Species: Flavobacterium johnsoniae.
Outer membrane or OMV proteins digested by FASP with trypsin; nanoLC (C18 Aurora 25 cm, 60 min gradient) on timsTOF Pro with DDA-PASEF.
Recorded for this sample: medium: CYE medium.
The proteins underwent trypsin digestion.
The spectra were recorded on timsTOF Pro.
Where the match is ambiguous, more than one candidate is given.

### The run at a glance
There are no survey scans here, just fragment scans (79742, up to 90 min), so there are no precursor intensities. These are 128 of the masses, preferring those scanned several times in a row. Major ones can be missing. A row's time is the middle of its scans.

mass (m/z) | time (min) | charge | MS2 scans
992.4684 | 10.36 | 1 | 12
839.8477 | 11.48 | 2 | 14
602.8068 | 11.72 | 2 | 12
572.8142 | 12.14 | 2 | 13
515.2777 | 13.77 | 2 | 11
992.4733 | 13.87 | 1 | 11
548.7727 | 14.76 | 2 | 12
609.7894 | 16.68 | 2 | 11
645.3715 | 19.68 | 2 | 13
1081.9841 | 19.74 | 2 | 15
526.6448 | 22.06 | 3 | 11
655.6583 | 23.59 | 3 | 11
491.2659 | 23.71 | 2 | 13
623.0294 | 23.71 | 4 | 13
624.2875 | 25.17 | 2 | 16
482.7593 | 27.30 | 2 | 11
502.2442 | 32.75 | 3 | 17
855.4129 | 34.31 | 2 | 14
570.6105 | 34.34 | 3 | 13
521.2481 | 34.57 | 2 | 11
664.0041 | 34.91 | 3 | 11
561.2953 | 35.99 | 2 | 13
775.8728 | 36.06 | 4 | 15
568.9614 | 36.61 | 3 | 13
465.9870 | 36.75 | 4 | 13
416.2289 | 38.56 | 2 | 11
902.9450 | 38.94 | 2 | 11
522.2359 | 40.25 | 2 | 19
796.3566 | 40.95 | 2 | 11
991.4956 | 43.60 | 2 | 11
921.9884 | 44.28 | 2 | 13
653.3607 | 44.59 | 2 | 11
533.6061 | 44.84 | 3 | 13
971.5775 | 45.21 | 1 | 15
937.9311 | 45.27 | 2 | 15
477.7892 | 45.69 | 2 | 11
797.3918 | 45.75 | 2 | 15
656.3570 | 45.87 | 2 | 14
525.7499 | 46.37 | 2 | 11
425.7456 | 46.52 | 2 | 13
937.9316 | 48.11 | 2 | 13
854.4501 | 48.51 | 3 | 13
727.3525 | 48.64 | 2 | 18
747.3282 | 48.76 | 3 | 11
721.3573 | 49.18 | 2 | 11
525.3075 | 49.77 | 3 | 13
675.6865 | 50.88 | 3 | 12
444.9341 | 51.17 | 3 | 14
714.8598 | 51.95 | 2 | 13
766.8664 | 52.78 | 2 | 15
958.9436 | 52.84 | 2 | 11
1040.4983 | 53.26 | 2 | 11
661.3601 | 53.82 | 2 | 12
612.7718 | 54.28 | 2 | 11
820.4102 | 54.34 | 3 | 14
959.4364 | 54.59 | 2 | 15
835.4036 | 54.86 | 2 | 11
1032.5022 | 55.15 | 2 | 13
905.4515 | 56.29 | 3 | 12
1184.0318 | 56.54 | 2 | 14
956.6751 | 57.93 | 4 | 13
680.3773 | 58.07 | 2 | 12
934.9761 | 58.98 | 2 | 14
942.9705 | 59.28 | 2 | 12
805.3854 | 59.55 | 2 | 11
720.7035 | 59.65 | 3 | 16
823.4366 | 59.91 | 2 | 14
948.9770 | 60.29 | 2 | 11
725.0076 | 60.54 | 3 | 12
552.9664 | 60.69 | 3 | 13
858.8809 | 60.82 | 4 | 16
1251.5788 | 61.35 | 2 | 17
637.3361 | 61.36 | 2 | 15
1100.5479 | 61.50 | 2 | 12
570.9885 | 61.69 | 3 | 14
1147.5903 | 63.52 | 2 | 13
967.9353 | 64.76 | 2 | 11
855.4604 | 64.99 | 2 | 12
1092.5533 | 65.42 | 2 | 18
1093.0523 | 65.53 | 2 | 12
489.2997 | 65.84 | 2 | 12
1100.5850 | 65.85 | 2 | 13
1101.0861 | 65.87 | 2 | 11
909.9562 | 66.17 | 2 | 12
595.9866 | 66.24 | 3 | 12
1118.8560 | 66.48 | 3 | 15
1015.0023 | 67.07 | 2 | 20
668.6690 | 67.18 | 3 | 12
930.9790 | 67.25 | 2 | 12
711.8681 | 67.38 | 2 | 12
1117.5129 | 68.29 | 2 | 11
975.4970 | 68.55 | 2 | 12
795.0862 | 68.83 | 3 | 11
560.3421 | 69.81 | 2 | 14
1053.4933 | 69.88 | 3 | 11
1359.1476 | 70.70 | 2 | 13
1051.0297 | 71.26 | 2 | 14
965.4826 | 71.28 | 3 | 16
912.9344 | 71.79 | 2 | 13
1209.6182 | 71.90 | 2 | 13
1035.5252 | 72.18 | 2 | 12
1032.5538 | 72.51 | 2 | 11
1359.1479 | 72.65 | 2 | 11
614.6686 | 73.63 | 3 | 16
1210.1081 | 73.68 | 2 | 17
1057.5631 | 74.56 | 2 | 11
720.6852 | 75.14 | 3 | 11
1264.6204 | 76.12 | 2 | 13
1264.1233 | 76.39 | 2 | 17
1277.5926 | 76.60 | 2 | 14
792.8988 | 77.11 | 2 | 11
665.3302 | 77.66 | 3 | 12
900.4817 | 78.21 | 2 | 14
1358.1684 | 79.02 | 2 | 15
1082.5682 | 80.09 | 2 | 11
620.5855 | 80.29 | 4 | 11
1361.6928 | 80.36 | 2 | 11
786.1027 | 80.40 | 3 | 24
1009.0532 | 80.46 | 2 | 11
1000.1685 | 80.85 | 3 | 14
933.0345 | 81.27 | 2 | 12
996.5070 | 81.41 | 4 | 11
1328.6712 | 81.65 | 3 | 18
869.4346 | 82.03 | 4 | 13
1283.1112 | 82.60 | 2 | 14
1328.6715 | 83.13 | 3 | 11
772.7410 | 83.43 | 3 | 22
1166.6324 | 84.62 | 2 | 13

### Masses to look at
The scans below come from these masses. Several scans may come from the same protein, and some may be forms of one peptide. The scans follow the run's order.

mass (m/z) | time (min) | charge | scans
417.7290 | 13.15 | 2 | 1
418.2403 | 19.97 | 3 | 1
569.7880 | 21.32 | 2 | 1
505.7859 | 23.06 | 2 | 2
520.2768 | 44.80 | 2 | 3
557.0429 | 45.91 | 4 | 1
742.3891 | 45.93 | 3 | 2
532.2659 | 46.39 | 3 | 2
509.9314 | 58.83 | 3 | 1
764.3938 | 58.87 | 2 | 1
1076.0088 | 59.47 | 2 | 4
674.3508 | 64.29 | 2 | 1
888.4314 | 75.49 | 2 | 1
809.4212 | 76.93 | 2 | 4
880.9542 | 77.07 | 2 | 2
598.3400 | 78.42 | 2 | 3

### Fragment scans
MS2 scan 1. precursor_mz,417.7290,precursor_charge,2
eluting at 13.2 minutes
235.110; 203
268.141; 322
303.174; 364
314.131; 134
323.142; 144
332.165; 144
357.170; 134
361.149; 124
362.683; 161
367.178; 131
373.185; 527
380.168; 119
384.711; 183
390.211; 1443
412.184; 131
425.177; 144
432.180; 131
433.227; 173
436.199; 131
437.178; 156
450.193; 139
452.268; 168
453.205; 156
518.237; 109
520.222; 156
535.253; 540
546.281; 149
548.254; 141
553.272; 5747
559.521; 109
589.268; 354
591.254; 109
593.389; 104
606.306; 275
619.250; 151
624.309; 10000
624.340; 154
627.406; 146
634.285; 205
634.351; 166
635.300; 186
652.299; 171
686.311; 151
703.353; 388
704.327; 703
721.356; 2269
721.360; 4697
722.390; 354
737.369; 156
Potential peptides:
  IPAYSQR	very strong
Source protein: Polysaccharide export protein (Fjoh_0353, A5FN31)
Assigned peaks: {"y2+": 303.174, "y3-NH3+": 373.185, "y3+": 390.211, "y4+": 553.272, "y5+": 624.309, "y6-H2O+": 703.353, "y6+": 721.360}

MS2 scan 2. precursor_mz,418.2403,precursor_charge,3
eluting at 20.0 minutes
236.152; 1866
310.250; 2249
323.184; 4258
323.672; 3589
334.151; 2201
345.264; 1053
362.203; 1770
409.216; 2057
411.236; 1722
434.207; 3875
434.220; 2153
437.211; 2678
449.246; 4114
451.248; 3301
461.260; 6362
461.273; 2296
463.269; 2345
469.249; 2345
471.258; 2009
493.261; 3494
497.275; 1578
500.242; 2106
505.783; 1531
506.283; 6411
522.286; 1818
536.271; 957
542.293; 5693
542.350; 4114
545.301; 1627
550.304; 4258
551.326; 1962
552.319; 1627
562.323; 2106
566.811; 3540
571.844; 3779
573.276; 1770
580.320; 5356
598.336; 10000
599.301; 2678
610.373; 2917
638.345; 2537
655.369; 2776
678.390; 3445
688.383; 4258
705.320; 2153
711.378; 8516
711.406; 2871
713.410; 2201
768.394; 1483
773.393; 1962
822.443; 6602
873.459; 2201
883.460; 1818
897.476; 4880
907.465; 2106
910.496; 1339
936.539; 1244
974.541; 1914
Potential peptides:
  NKLDALHVNTK	very strong
Source protein: Efflux transporter, RND family, MFP subunit (Fjoh_3345, A5FEL1)
Assigned peaks: {"y3+": 362.203, "int. DALH": 437.211, "y8++": 449.246, "y4+": 461.273, "b4+": 471.258, "y9-NH3++": 497.275, "y9++": 505.783, "b5+": 542.293, "y5-H2O+": 580.320, "y5+": 598.336, "b6-NH3+": 638.345, "b6+": 655.369, "y6+": 711.406, "y8+": 897.476}

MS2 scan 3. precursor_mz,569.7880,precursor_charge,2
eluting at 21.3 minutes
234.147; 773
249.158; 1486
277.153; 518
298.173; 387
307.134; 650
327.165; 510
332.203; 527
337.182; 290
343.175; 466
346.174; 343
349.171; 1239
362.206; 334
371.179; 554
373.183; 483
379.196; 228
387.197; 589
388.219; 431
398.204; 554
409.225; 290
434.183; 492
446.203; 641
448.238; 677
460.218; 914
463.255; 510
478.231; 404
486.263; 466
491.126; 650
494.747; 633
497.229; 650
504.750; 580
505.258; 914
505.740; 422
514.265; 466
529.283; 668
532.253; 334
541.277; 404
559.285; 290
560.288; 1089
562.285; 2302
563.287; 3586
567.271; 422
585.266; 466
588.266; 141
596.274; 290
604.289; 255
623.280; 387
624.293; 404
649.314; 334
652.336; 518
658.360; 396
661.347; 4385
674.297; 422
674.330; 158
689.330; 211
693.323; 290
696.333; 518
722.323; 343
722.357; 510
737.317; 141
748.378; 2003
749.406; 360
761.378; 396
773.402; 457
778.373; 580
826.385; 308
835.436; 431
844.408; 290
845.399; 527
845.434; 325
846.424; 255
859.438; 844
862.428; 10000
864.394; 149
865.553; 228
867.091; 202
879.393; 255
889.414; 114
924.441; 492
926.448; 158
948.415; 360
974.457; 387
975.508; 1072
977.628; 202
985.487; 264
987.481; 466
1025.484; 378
Potential peptides:
  YINSVGGVDSK	very strong
Source protein: Polysaccharide export protein (Fjoh_0353, A5FN31)
Assigned peaks: {"y2+": 234.147, "a2+": 249.158, "b2+": 277.153, "y3+": 349.171, "b3-H2O+": 373.183, "y4+": 448.238, "b4-H2O+": 460.218, "b4+": 478.231, "y5+": 505.258, "b5-H2O+": 559.285, "y6+": 562.285, "y7+": 661.347, "y8+": 748.378, "y9-H2O+": 844.408, "y9-NH3+": 845.399, "y9+": 862.428, "b10-H2O+": 974.457, "y10+": 975.508}

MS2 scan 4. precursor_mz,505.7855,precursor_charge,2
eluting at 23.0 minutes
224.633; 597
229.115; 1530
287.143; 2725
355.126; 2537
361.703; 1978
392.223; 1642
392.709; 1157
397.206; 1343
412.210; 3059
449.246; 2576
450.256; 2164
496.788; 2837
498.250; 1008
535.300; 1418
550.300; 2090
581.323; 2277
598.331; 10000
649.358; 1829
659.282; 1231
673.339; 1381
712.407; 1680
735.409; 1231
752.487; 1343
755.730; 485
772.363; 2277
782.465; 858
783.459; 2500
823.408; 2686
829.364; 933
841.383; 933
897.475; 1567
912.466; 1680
Relative to scan 2, this peptide measures about 242.14 Da lighter. The peaks in common include scan 2's y5+, y8+ and y8++. Moved by the same mass: scan 2's b4+ to 229.115 (b2+ here).
Potential peptides:
  LDALHVNTK	very strong
Source protein: Efflux transporter, RND family, MFP subunit (Fjoh_3345, A5FEL1)
Assigned peaks: {"b2+": 229.115, "y8++": 449.246, "p-H2O++": 496.788, "b5+": 550.300, "y5+": 598.331, "b6+": 649.358, "y7+": 782.465, "y8+": 897.475}

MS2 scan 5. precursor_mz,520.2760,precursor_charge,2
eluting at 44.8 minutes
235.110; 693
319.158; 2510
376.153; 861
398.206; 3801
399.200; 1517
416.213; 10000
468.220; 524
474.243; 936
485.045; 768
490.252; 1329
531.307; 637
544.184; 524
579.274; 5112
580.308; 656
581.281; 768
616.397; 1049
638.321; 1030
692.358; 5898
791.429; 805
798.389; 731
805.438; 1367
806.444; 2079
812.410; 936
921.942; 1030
Potential peptides:
  AYIIYPN[+0.9840]GK	strong
Source protein: Polysaccharide export protein (Fjoh_0353, A5FN31)
Assigned peaks: {"b2+": 235.110, "y3+": 319.158, "y4+": 416.213, "y5+": 579.274, "y6+": 692.358, "y7+": 805.438}

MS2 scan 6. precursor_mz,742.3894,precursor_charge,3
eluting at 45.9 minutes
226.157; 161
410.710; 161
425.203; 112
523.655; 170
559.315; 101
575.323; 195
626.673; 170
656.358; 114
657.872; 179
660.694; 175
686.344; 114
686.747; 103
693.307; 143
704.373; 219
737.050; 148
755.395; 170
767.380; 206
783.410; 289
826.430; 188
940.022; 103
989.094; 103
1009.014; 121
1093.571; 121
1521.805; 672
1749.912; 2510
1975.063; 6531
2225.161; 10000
Potential peptides:
  SYPKVEPDSQIVVPERPER	strong
Source protein: Polysaccharide export protein (Fjoh_0353, A5FN31)
Assigned peaks: {"int. PK": 226.157, "b5+": 575.323, "y16+++": 626.673, "y6+": 783.410, "y13+": 1521.805, "y15+": 1749.912, "y17+": 1975.063, "p+": 2225.161}

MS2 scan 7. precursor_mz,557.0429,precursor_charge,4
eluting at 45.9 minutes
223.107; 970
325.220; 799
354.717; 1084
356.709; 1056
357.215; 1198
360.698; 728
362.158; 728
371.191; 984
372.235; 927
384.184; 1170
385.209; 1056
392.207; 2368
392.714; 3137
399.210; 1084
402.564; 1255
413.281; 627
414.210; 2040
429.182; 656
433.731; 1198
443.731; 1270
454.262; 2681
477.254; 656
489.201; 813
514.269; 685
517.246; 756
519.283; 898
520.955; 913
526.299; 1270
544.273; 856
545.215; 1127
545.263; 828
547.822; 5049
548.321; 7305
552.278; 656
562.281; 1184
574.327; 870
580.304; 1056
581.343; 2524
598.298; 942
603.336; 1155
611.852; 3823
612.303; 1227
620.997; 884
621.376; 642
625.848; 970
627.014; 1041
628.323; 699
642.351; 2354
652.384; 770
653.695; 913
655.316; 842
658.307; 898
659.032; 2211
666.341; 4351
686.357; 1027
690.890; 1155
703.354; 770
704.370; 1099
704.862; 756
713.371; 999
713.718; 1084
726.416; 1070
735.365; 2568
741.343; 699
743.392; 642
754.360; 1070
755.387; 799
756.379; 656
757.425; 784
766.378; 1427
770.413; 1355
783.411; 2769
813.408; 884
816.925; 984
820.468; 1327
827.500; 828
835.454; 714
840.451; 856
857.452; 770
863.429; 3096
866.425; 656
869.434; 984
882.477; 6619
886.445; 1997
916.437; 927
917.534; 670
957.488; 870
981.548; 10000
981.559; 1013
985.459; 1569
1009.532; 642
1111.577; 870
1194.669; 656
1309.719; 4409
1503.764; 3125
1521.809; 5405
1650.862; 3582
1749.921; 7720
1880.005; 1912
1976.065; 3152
The same neutral mass as scan 6, in a different charge state and at about the same time. Recurring here: that scan's y6+, y13+ and y15+.
Potential peptides:
  SYPKVEPDSQIVVPERPER	very strong
Source protein: Polysaccharide export protein (Fjoh_0353, A5FN31)
Assigned peaks: {"a2+": 223.107, "int. KVE": 357.215, "y3-NH3+": 384.184, "y6++": 392.207, "y9++": 547.822, "y10-NH3++": 603.336, "y10++": 611.852, "y17+++": 659.032, "y5+": 686.357, "b6+": 704.370, "y18+++": 713.371, "y6-NH3+": 766.378, "b14++": 770.413, "y6+": 783.411, "y14-H2O++": 816.925, "y7+": 882.477, "b8+": 916.437, "y8+": 981.548, "b9-H2O+": 985.459, "y11+": 1309.719, "y13-H2O+": 1503.764, "y13+": 1521.809, "y14+": 1650.862, "y15+": 1749.921}

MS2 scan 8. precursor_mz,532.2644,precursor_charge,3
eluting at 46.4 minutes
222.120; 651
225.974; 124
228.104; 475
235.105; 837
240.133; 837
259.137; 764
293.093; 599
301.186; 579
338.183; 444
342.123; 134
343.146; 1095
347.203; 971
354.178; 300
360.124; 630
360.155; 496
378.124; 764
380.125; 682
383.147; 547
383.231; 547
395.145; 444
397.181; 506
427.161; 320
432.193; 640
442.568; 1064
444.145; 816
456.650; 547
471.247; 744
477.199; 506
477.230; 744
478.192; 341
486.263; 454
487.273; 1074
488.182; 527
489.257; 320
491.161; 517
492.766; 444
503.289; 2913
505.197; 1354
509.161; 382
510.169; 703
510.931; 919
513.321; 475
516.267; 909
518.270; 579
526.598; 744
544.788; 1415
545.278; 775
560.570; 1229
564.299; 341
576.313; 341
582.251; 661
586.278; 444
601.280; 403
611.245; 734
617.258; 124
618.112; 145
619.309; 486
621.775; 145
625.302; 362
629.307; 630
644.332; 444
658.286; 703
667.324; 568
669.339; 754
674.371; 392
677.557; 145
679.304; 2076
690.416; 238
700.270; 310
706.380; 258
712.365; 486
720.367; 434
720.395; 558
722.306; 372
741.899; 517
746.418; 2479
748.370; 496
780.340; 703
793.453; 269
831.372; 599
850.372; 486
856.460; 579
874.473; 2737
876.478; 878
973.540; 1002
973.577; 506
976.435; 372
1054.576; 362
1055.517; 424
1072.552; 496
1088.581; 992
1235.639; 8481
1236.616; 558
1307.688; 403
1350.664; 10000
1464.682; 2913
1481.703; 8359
Potential peptides:
  IMDFDVQKDQVTR	strong
Source protein: non-specific protein-tyrosine kinase (wzc, A5FN22)
Assigned peaks: {"y2-NH3+": 259.137, "b3+": 360.155, "int. DFDV": 477.199, "y4-NH3+": 486.263, "y8++": 487.273, "y4+": 503.289, "p-NH3+++": 526.598, "y9++": 544.788, "y11-NH3++": 667.324, "y6+": 746.418, "b7-H2O+": 831.372, "y7-H2O+": 856.460, "y7+": 874.473, "y8+": 973.540, "y9+": 1088.581, "y10+": 1235.639, "y11+": 1350.664, "y12-NH3+": 1464.682, "y12+": 1481.703}

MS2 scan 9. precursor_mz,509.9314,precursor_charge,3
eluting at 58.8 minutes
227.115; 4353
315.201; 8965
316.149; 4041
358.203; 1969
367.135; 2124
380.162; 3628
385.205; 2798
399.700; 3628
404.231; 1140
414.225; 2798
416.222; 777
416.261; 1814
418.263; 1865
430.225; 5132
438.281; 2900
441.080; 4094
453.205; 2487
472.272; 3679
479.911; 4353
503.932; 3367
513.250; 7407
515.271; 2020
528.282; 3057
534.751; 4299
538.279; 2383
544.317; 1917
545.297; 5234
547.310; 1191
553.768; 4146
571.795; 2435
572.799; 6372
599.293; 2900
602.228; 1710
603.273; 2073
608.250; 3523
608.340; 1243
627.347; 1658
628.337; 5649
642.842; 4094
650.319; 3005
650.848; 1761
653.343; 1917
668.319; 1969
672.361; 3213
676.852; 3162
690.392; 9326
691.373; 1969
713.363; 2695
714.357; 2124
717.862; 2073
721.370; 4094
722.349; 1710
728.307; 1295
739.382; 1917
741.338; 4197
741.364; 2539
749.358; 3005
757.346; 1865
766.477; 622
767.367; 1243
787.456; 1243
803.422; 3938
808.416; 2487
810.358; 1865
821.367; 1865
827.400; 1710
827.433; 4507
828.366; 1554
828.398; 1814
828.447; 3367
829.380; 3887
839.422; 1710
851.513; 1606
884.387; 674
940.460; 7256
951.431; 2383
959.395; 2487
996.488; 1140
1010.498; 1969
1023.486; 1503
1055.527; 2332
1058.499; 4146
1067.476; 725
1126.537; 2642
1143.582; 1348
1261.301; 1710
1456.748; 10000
Potential peptides:
  ASNLSDIHFIDPAK	very strong
Source protein: non-specific protein-tyrosine kinase (wzc, A5FN22)
Assigned peaks: {"y3+": 315.201, "int. LSD": 316.149, "y7++": 414.225, "y4+": 430.225, "p-H2O+++": 503.932, "y9++": 528.282, "y10++": 571.795, "y11++": 628.337, "y6-H2O+": 672.361, "y12-NH3++": 676.852, "y6+": 690.392, "b8-NH3+": 821.367, "y7+": 827.433, "y13+": 1456.748}

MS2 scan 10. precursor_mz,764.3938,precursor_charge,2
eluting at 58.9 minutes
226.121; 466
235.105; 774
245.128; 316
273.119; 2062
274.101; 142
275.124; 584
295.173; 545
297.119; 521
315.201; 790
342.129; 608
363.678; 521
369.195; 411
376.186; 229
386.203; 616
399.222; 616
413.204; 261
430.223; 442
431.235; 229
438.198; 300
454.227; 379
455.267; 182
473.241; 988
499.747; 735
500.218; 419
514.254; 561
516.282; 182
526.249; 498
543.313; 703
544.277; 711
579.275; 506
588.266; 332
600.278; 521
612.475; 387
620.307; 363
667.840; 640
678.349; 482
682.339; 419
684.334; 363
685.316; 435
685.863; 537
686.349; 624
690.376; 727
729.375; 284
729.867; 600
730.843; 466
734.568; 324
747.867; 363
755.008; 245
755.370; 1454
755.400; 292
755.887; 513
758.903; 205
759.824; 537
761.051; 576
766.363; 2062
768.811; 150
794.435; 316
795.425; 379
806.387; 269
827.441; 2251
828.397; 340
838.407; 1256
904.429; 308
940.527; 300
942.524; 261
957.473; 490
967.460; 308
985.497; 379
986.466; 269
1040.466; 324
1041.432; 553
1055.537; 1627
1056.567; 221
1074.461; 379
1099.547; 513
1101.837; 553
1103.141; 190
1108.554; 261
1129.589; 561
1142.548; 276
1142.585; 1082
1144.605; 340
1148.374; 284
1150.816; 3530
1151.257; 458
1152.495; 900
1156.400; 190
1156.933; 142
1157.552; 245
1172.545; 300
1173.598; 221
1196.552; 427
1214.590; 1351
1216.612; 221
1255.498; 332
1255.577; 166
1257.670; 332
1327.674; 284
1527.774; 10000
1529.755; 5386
The same neutral mass as scan 9, at another charge and at about the same time. Recurring here: scan 9's y3+, y4+, y6+ and y7+.
Potential peptides:
  ASNLSDIHFIDPAK	very strong
Source protein: non-specific protein-tyrosine kinase (wzc, A5FN22)
Assigned peaks: {"a3+": 245.128, "b3+": 273.119, "y3+": 315.201, "int. FID": 376.186, "b4+": 386.203, "y4-NH3+": 413.204, "y4+": 430.223, "b5+": 473.241, "y5+": 543.313, "b6+": 588.266, "b13-H2O++": 682.339, "y6+": 690.376, "p-NH3++": 755.887, "y7+": 827.441, "b8+": 838.407, "y8+": 940.527, "b9-H2O+": 967.460, "y9+": 1055.537, "y10+": 1142.585, "b11-NH3+": 1196.552, "p+": 1527.774}

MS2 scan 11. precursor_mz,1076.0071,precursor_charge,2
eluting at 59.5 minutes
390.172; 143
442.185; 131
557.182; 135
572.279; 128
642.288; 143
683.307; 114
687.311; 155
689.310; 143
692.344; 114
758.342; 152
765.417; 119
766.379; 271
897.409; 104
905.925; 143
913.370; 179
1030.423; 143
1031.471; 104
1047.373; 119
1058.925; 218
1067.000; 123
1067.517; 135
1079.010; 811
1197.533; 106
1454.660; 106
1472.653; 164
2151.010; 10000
Potential peptides:
  MPITEDAPVQTAMSPYGNTK	strong
Source protein: UDP-glucose 4-epimerase (Fjoh_1728, A5FJ52)
Assigned peaks: {"b5+": 572.279, "b6+": 687.311, "b7+": 758.342, "y7+": 766.379, "y8+": 897.409, "p-H2O++": 1067.000, "y11+": 1197.533, "b14-H2O+": 1454.660, "b14+": 1472.653, "p+": 2151.010}

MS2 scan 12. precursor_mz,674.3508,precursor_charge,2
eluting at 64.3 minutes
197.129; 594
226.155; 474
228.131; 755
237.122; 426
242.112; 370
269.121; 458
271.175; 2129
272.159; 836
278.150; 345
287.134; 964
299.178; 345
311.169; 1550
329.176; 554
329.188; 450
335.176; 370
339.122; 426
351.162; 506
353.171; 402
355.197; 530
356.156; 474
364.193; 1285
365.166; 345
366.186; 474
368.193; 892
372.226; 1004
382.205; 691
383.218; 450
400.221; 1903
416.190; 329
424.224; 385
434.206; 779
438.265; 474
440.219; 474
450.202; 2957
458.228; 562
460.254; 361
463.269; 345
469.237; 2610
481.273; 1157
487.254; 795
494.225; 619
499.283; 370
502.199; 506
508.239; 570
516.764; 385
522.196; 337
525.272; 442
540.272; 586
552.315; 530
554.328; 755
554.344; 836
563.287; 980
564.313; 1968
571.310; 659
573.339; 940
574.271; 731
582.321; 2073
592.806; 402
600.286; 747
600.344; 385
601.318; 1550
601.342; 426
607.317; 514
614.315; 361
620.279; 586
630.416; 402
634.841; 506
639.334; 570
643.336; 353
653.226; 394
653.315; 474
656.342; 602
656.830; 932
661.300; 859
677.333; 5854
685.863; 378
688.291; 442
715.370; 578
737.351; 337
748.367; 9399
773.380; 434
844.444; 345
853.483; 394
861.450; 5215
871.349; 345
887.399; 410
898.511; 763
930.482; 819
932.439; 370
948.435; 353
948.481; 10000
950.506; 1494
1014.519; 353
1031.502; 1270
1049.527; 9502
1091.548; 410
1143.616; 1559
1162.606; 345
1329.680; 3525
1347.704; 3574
Potential peptides:
  AGGLTSIANLDGMK	very strong
Source protein: Polysaccharide export protein (Fjoh_0353, A5FN31)
Assigned peaks: {"int. GLT": 272.159, "y2+": 278.150, "y3+": 335.176, "a5+": 372.226, "b5-H2O+": 382.205, "b5+": 400.221, "y4+": 450.202, "b6-H2O+": 469.237, "b6+": 487.254, "y10-NH3++": 516.764, "y10++": 525.272, "y5+": 563.287, "b7-H2O+": 582.321, "b7+": 600.344, "y12-H2O++": 601.318, "y6+": 677.333, "y7+": 748.367, "y8+": 861.450, "b10+": 898.511, "y9-H2O+": 930.482, "y9+": 948.481, "y10-H2O+": 1031.502, "y10+": 1049.527, "y11+": 1162.606, "p+": 1347.704}

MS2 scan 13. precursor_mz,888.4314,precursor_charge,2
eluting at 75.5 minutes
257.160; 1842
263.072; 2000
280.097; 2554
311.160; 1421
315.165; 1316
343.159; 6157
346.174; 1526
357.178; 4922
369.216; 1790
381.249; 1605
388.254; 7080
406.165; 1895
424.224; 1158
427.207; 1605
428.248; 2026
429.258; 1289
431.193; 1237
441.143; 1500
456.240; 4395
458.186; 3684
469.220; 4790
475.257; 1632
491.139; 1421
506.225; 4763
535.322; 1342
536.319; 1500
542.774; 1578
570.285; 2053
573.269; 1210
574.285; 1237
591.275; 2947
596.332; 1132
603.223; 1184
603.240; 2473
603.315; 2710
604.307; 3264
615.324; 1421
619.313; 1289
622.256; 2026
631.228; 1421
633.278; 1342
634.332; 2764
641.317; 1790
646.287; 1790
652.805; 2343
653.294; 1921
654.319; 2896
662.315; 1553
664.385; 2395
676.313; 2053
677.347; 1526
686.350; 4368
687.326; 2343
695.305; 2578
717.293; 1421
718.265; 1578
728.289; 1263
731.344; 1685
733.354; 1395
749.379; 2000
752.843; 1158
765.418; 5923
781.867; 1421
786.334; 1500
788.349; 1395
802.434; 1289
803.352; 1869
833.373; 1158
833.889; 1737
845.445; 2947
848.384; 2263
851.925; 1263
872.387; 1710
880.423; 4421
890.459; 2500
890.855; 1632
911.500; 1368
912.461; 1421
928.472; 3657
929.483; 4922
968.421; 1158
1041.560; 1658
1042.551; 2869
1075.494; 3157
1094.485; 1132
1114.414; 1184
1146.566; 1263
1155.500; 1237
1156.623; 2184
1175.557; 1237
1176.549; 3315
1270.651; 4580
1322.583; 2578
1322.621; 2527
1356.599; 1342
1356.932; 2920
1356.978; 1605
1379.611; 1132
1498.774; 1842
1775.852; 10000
Potential peptides:
  YDLNDNIYTEFLQK	very strong
Source protein: non-specific protein-tyrosine kinase (wzc, A5FN22)
Assigned peaks: {"y2-H2O+": 257.160, "y3+": 388.254, "b4+": 506.225, "y4+": 535.322, "b5-H2O+": 603.240, "b6-H2O+": 717.293, "b6-NH3+": 718.265, "y12++": 749.379, "y6+": 765.418, "b7+": 848.384, "y7+": 928.472, "y8+": 1041.560, "b9-H2O+": 1094.485, "y10+": 1270.651, "p+": 1775.852}

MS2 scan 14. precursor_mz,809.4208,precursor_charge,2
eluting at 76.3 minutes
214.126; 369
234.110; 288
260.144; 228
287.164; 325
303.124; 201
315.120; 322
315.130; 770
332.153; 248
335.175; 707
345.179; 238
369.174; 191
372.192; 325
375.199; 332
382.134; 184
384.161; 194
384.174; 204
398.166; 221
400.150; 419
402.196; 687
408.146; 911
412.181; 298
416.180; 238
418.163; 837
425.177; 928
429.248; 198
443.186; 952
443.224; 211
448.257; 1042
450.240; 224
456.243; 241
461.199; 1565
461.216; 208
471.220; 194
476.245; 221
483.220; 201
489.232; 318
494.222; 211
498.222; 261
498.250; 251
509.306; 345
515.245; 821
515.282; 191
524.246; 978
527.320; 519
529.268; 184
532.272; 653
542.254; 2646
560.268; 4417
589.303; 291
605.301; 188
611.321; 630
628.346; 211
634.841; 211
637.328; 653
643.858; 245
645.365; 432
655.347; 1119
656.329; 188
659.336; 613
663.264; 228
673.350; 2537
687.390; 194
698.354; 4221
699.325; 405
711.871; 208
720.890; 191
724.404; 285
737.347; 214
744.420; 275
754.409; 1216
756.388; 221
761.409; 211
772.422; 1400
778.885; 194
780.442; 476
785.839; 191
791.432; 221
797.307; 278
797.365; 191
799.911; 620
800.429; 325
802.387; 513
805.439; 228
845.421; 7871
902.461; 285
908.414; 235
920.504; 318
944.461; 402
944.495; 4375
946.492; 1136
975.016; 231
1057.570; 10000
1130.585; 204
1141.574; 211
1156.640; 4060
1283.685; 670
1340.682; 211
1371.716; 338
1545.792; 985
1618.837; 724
Potential peptides: no confident match
Some peaks fit a peptide that may have been co-isolated: ASSSQVLVFSYIGMK (2+), giving y3+ 335.175, y4+ 448.257, b5+ 461.199, b6+ 560.268, y5+ 611.321, b7+ 673.350, y6+ 698.354, b8+ 772.422, y7+ 845.421, y8+ 944.495, y9+ 1057.570, y10+ 1156.640, y14+ 1545.792

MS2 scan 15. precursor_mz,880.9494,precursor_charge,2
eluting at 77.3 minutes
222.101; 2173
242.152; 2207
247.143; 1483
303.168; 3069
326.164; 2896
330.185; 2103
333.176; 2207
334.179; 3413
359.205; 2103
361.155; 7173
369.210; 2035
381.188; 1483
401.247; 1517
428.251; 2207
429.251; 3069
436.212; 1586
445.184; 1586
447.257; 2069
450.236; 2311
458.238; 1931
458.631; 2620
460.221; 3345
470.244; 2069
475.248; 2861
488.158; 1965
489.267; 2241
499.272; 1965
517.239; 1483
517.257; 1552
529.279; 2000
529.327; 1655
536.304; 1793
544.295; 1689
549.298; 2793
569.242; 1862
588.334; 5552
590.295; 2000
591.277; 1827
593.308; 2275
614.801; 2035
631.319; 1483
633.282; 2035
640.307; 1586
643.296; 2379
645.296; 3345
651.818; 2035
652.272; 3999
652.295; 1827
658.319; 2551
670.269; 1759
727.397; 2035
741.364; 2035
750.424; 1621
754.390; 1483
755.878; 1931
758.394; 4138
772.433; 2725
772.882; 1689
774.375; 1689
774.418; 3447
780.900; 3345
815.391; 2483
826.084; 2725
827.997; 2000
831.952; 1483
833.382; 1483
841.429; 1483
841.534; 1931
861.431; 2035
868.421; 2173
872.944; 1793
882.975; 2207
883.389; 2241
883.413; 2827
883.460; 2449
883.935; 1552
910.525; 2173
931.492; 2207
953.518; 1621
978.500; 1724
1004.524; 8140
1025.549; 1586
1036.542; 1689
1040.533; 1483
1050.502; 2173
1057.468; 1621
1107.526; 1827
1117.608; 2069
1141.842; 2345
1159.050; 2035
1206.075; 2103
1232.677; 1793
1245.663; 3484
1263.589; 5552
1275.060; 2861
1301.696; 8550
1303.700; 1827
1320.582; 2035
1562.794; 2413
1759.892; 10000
Potential peptides:
  SLC[+57.0215]VGQLTQWIQEAK	very strong
Source protein: RNA polymerase sigma factor, sigma-70 family (SAMN05444388_101675, A0A1M5H2S6)
Assigned peaks: {"b3+": 361.155, "b4+": 460.221, "y4+": 475.248, "b5+": 517.239, "y5+": 588.334, "b6+": 645.296, "b7-NH3+": 741.364, "b7+": 758.394, "y6+": 774.418, "y13++": 780.900, "b8-H2O+": 841.429, "y11+": 1301.696}

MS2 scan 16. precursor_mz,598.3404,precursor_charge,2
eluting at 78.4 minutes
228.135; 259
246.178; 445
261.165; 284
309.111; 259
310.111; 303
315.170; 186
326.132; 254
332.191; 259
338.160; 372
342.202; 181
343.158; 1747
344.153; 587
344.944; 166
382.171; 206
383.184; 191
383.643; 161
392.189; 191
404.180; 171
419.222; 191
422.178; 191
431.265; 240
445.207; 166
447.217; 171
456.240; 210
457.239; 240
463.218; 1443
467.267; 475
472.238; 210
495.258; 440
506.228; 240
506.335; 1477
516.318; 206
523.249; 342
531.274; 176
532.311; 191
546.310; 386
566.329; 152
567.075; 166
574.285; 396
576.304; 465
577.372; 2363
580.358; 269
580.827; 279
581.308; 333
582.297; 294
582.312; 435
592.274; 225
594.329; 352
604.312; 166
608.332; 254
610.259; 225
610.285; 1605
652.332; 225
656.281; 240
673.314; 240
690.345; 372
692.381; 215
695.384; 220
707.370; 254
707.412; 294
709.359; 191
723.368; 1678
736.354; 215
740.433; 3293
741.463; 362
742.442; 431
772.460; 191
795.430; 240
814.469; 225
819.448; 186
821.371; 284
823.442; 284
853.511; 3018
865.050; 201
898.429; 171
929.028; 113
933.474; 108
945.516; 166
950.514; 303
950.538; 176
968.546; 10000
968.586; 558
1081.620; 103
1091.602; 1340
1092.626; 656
Potential peptides:
  NIDIYAFLVK	very strong
Source protein: Polysaccharide export protein (Fjoh_0353, A5FN31)
Assigned peaks: {"b2+": 228.135, "y2+": 246.178, "a3+": 315.170, "b3-NH3+": 326.132, "int. IDI": 342.202, "b3+": 343.158, "int. AFLV": 431.265, "b4+": 456.240, "int. DIYA": 463.218, "int. IYAF": 495.258, "y4+": 506.335, "y9-H2O++": 532.311, "y5+": 577.372, "b6-NH3+": 673.314, "b6+": 690.345, "y6+": 740.433, "y7+": 853.511, "b8-NH3+": 933.474, "b8+": 950.514, "y8-H2O+": 950.538, "y8+": 968.546, "y9+": 1081.620}

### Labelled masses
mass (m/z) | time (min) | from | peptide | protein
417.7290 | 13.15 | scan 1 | IPAYSQR | Polysaccharide export protein (A5FN31)
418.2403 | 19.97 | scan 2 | NKLDALHVNTK | Efflux transporter, RND family, MFP subunit (A5FEL1)
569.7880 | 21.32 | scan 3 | YINSVGGVDSK | Polysaccharide export protein (A5FN31)
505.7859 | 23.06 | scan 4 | LDALHVNTK | Efflux transporter, RND family, MFP subunit (A5FEL1)
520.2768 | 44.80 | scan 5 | AYIIYPN[+0.9840]GK | Polysaccharide export protein (A5FN31)
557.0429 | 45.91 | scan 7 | SYPKVEPDSQIVVPERPER | Polysaccharide export protein (A5FN31)
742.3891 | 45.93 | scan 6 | SYPKVEPDSQIVVPERPER | Polysaccharide export protein (A5FN31)
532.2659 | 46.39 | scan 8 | IMDFDVQKDQVTR | wzc
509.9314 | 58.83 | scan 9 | ASNLSDIHFIDPAK | wzc
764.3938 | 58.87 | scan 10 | ASNLSDIHFIDPAK | wzc
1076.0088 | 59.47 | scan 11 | MPITEDAPVQTAMSPYGNTK | UDP-glucose 4-epimerase (A5FJ52)
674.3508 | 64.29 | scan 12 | AGGLTSIANLDGMK | Polysaccharide export protein (A5FN31)
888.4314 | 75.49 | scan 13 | YDLNDNIYTEFLQK | wzc
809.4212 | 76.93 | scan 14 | no label | -
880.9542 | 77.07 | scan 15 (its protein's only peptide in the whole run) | SLC[+57.0215]VGQLTQWIQEAK | RNA polymerase sigma factor, sigma-70 family (A0A1M5H2S6) (rests on one peptide)
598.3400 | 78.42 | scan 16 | NIDIYAFLVK | Polysaccharide export protein (A5FN31)

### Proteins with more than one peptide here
- Scans 1, 3, 5, 6, 7, 12 and 16: 6 peptides of Polysaccharide export protein (Fjoh_0353, A5FN31). These scans cover residues 287-296, 313-319, 619-632, 749-759, 765-773 and 785-803 of its 830 residues.
- Scans 2 and 4: 2 peptides of Efflux transporter, RND family, MFP subunit (Fjoh_3345, A5FEL1). These scans cover residues 193-203 of its 421 residues.
- Scans 8, 9, 10 and 13: 3 peptides of non-specific protein-tyrosine kinase (wzc, A5FN22). These scans cover residues 332-344, 465-478 and 487-500 of its 815 residues.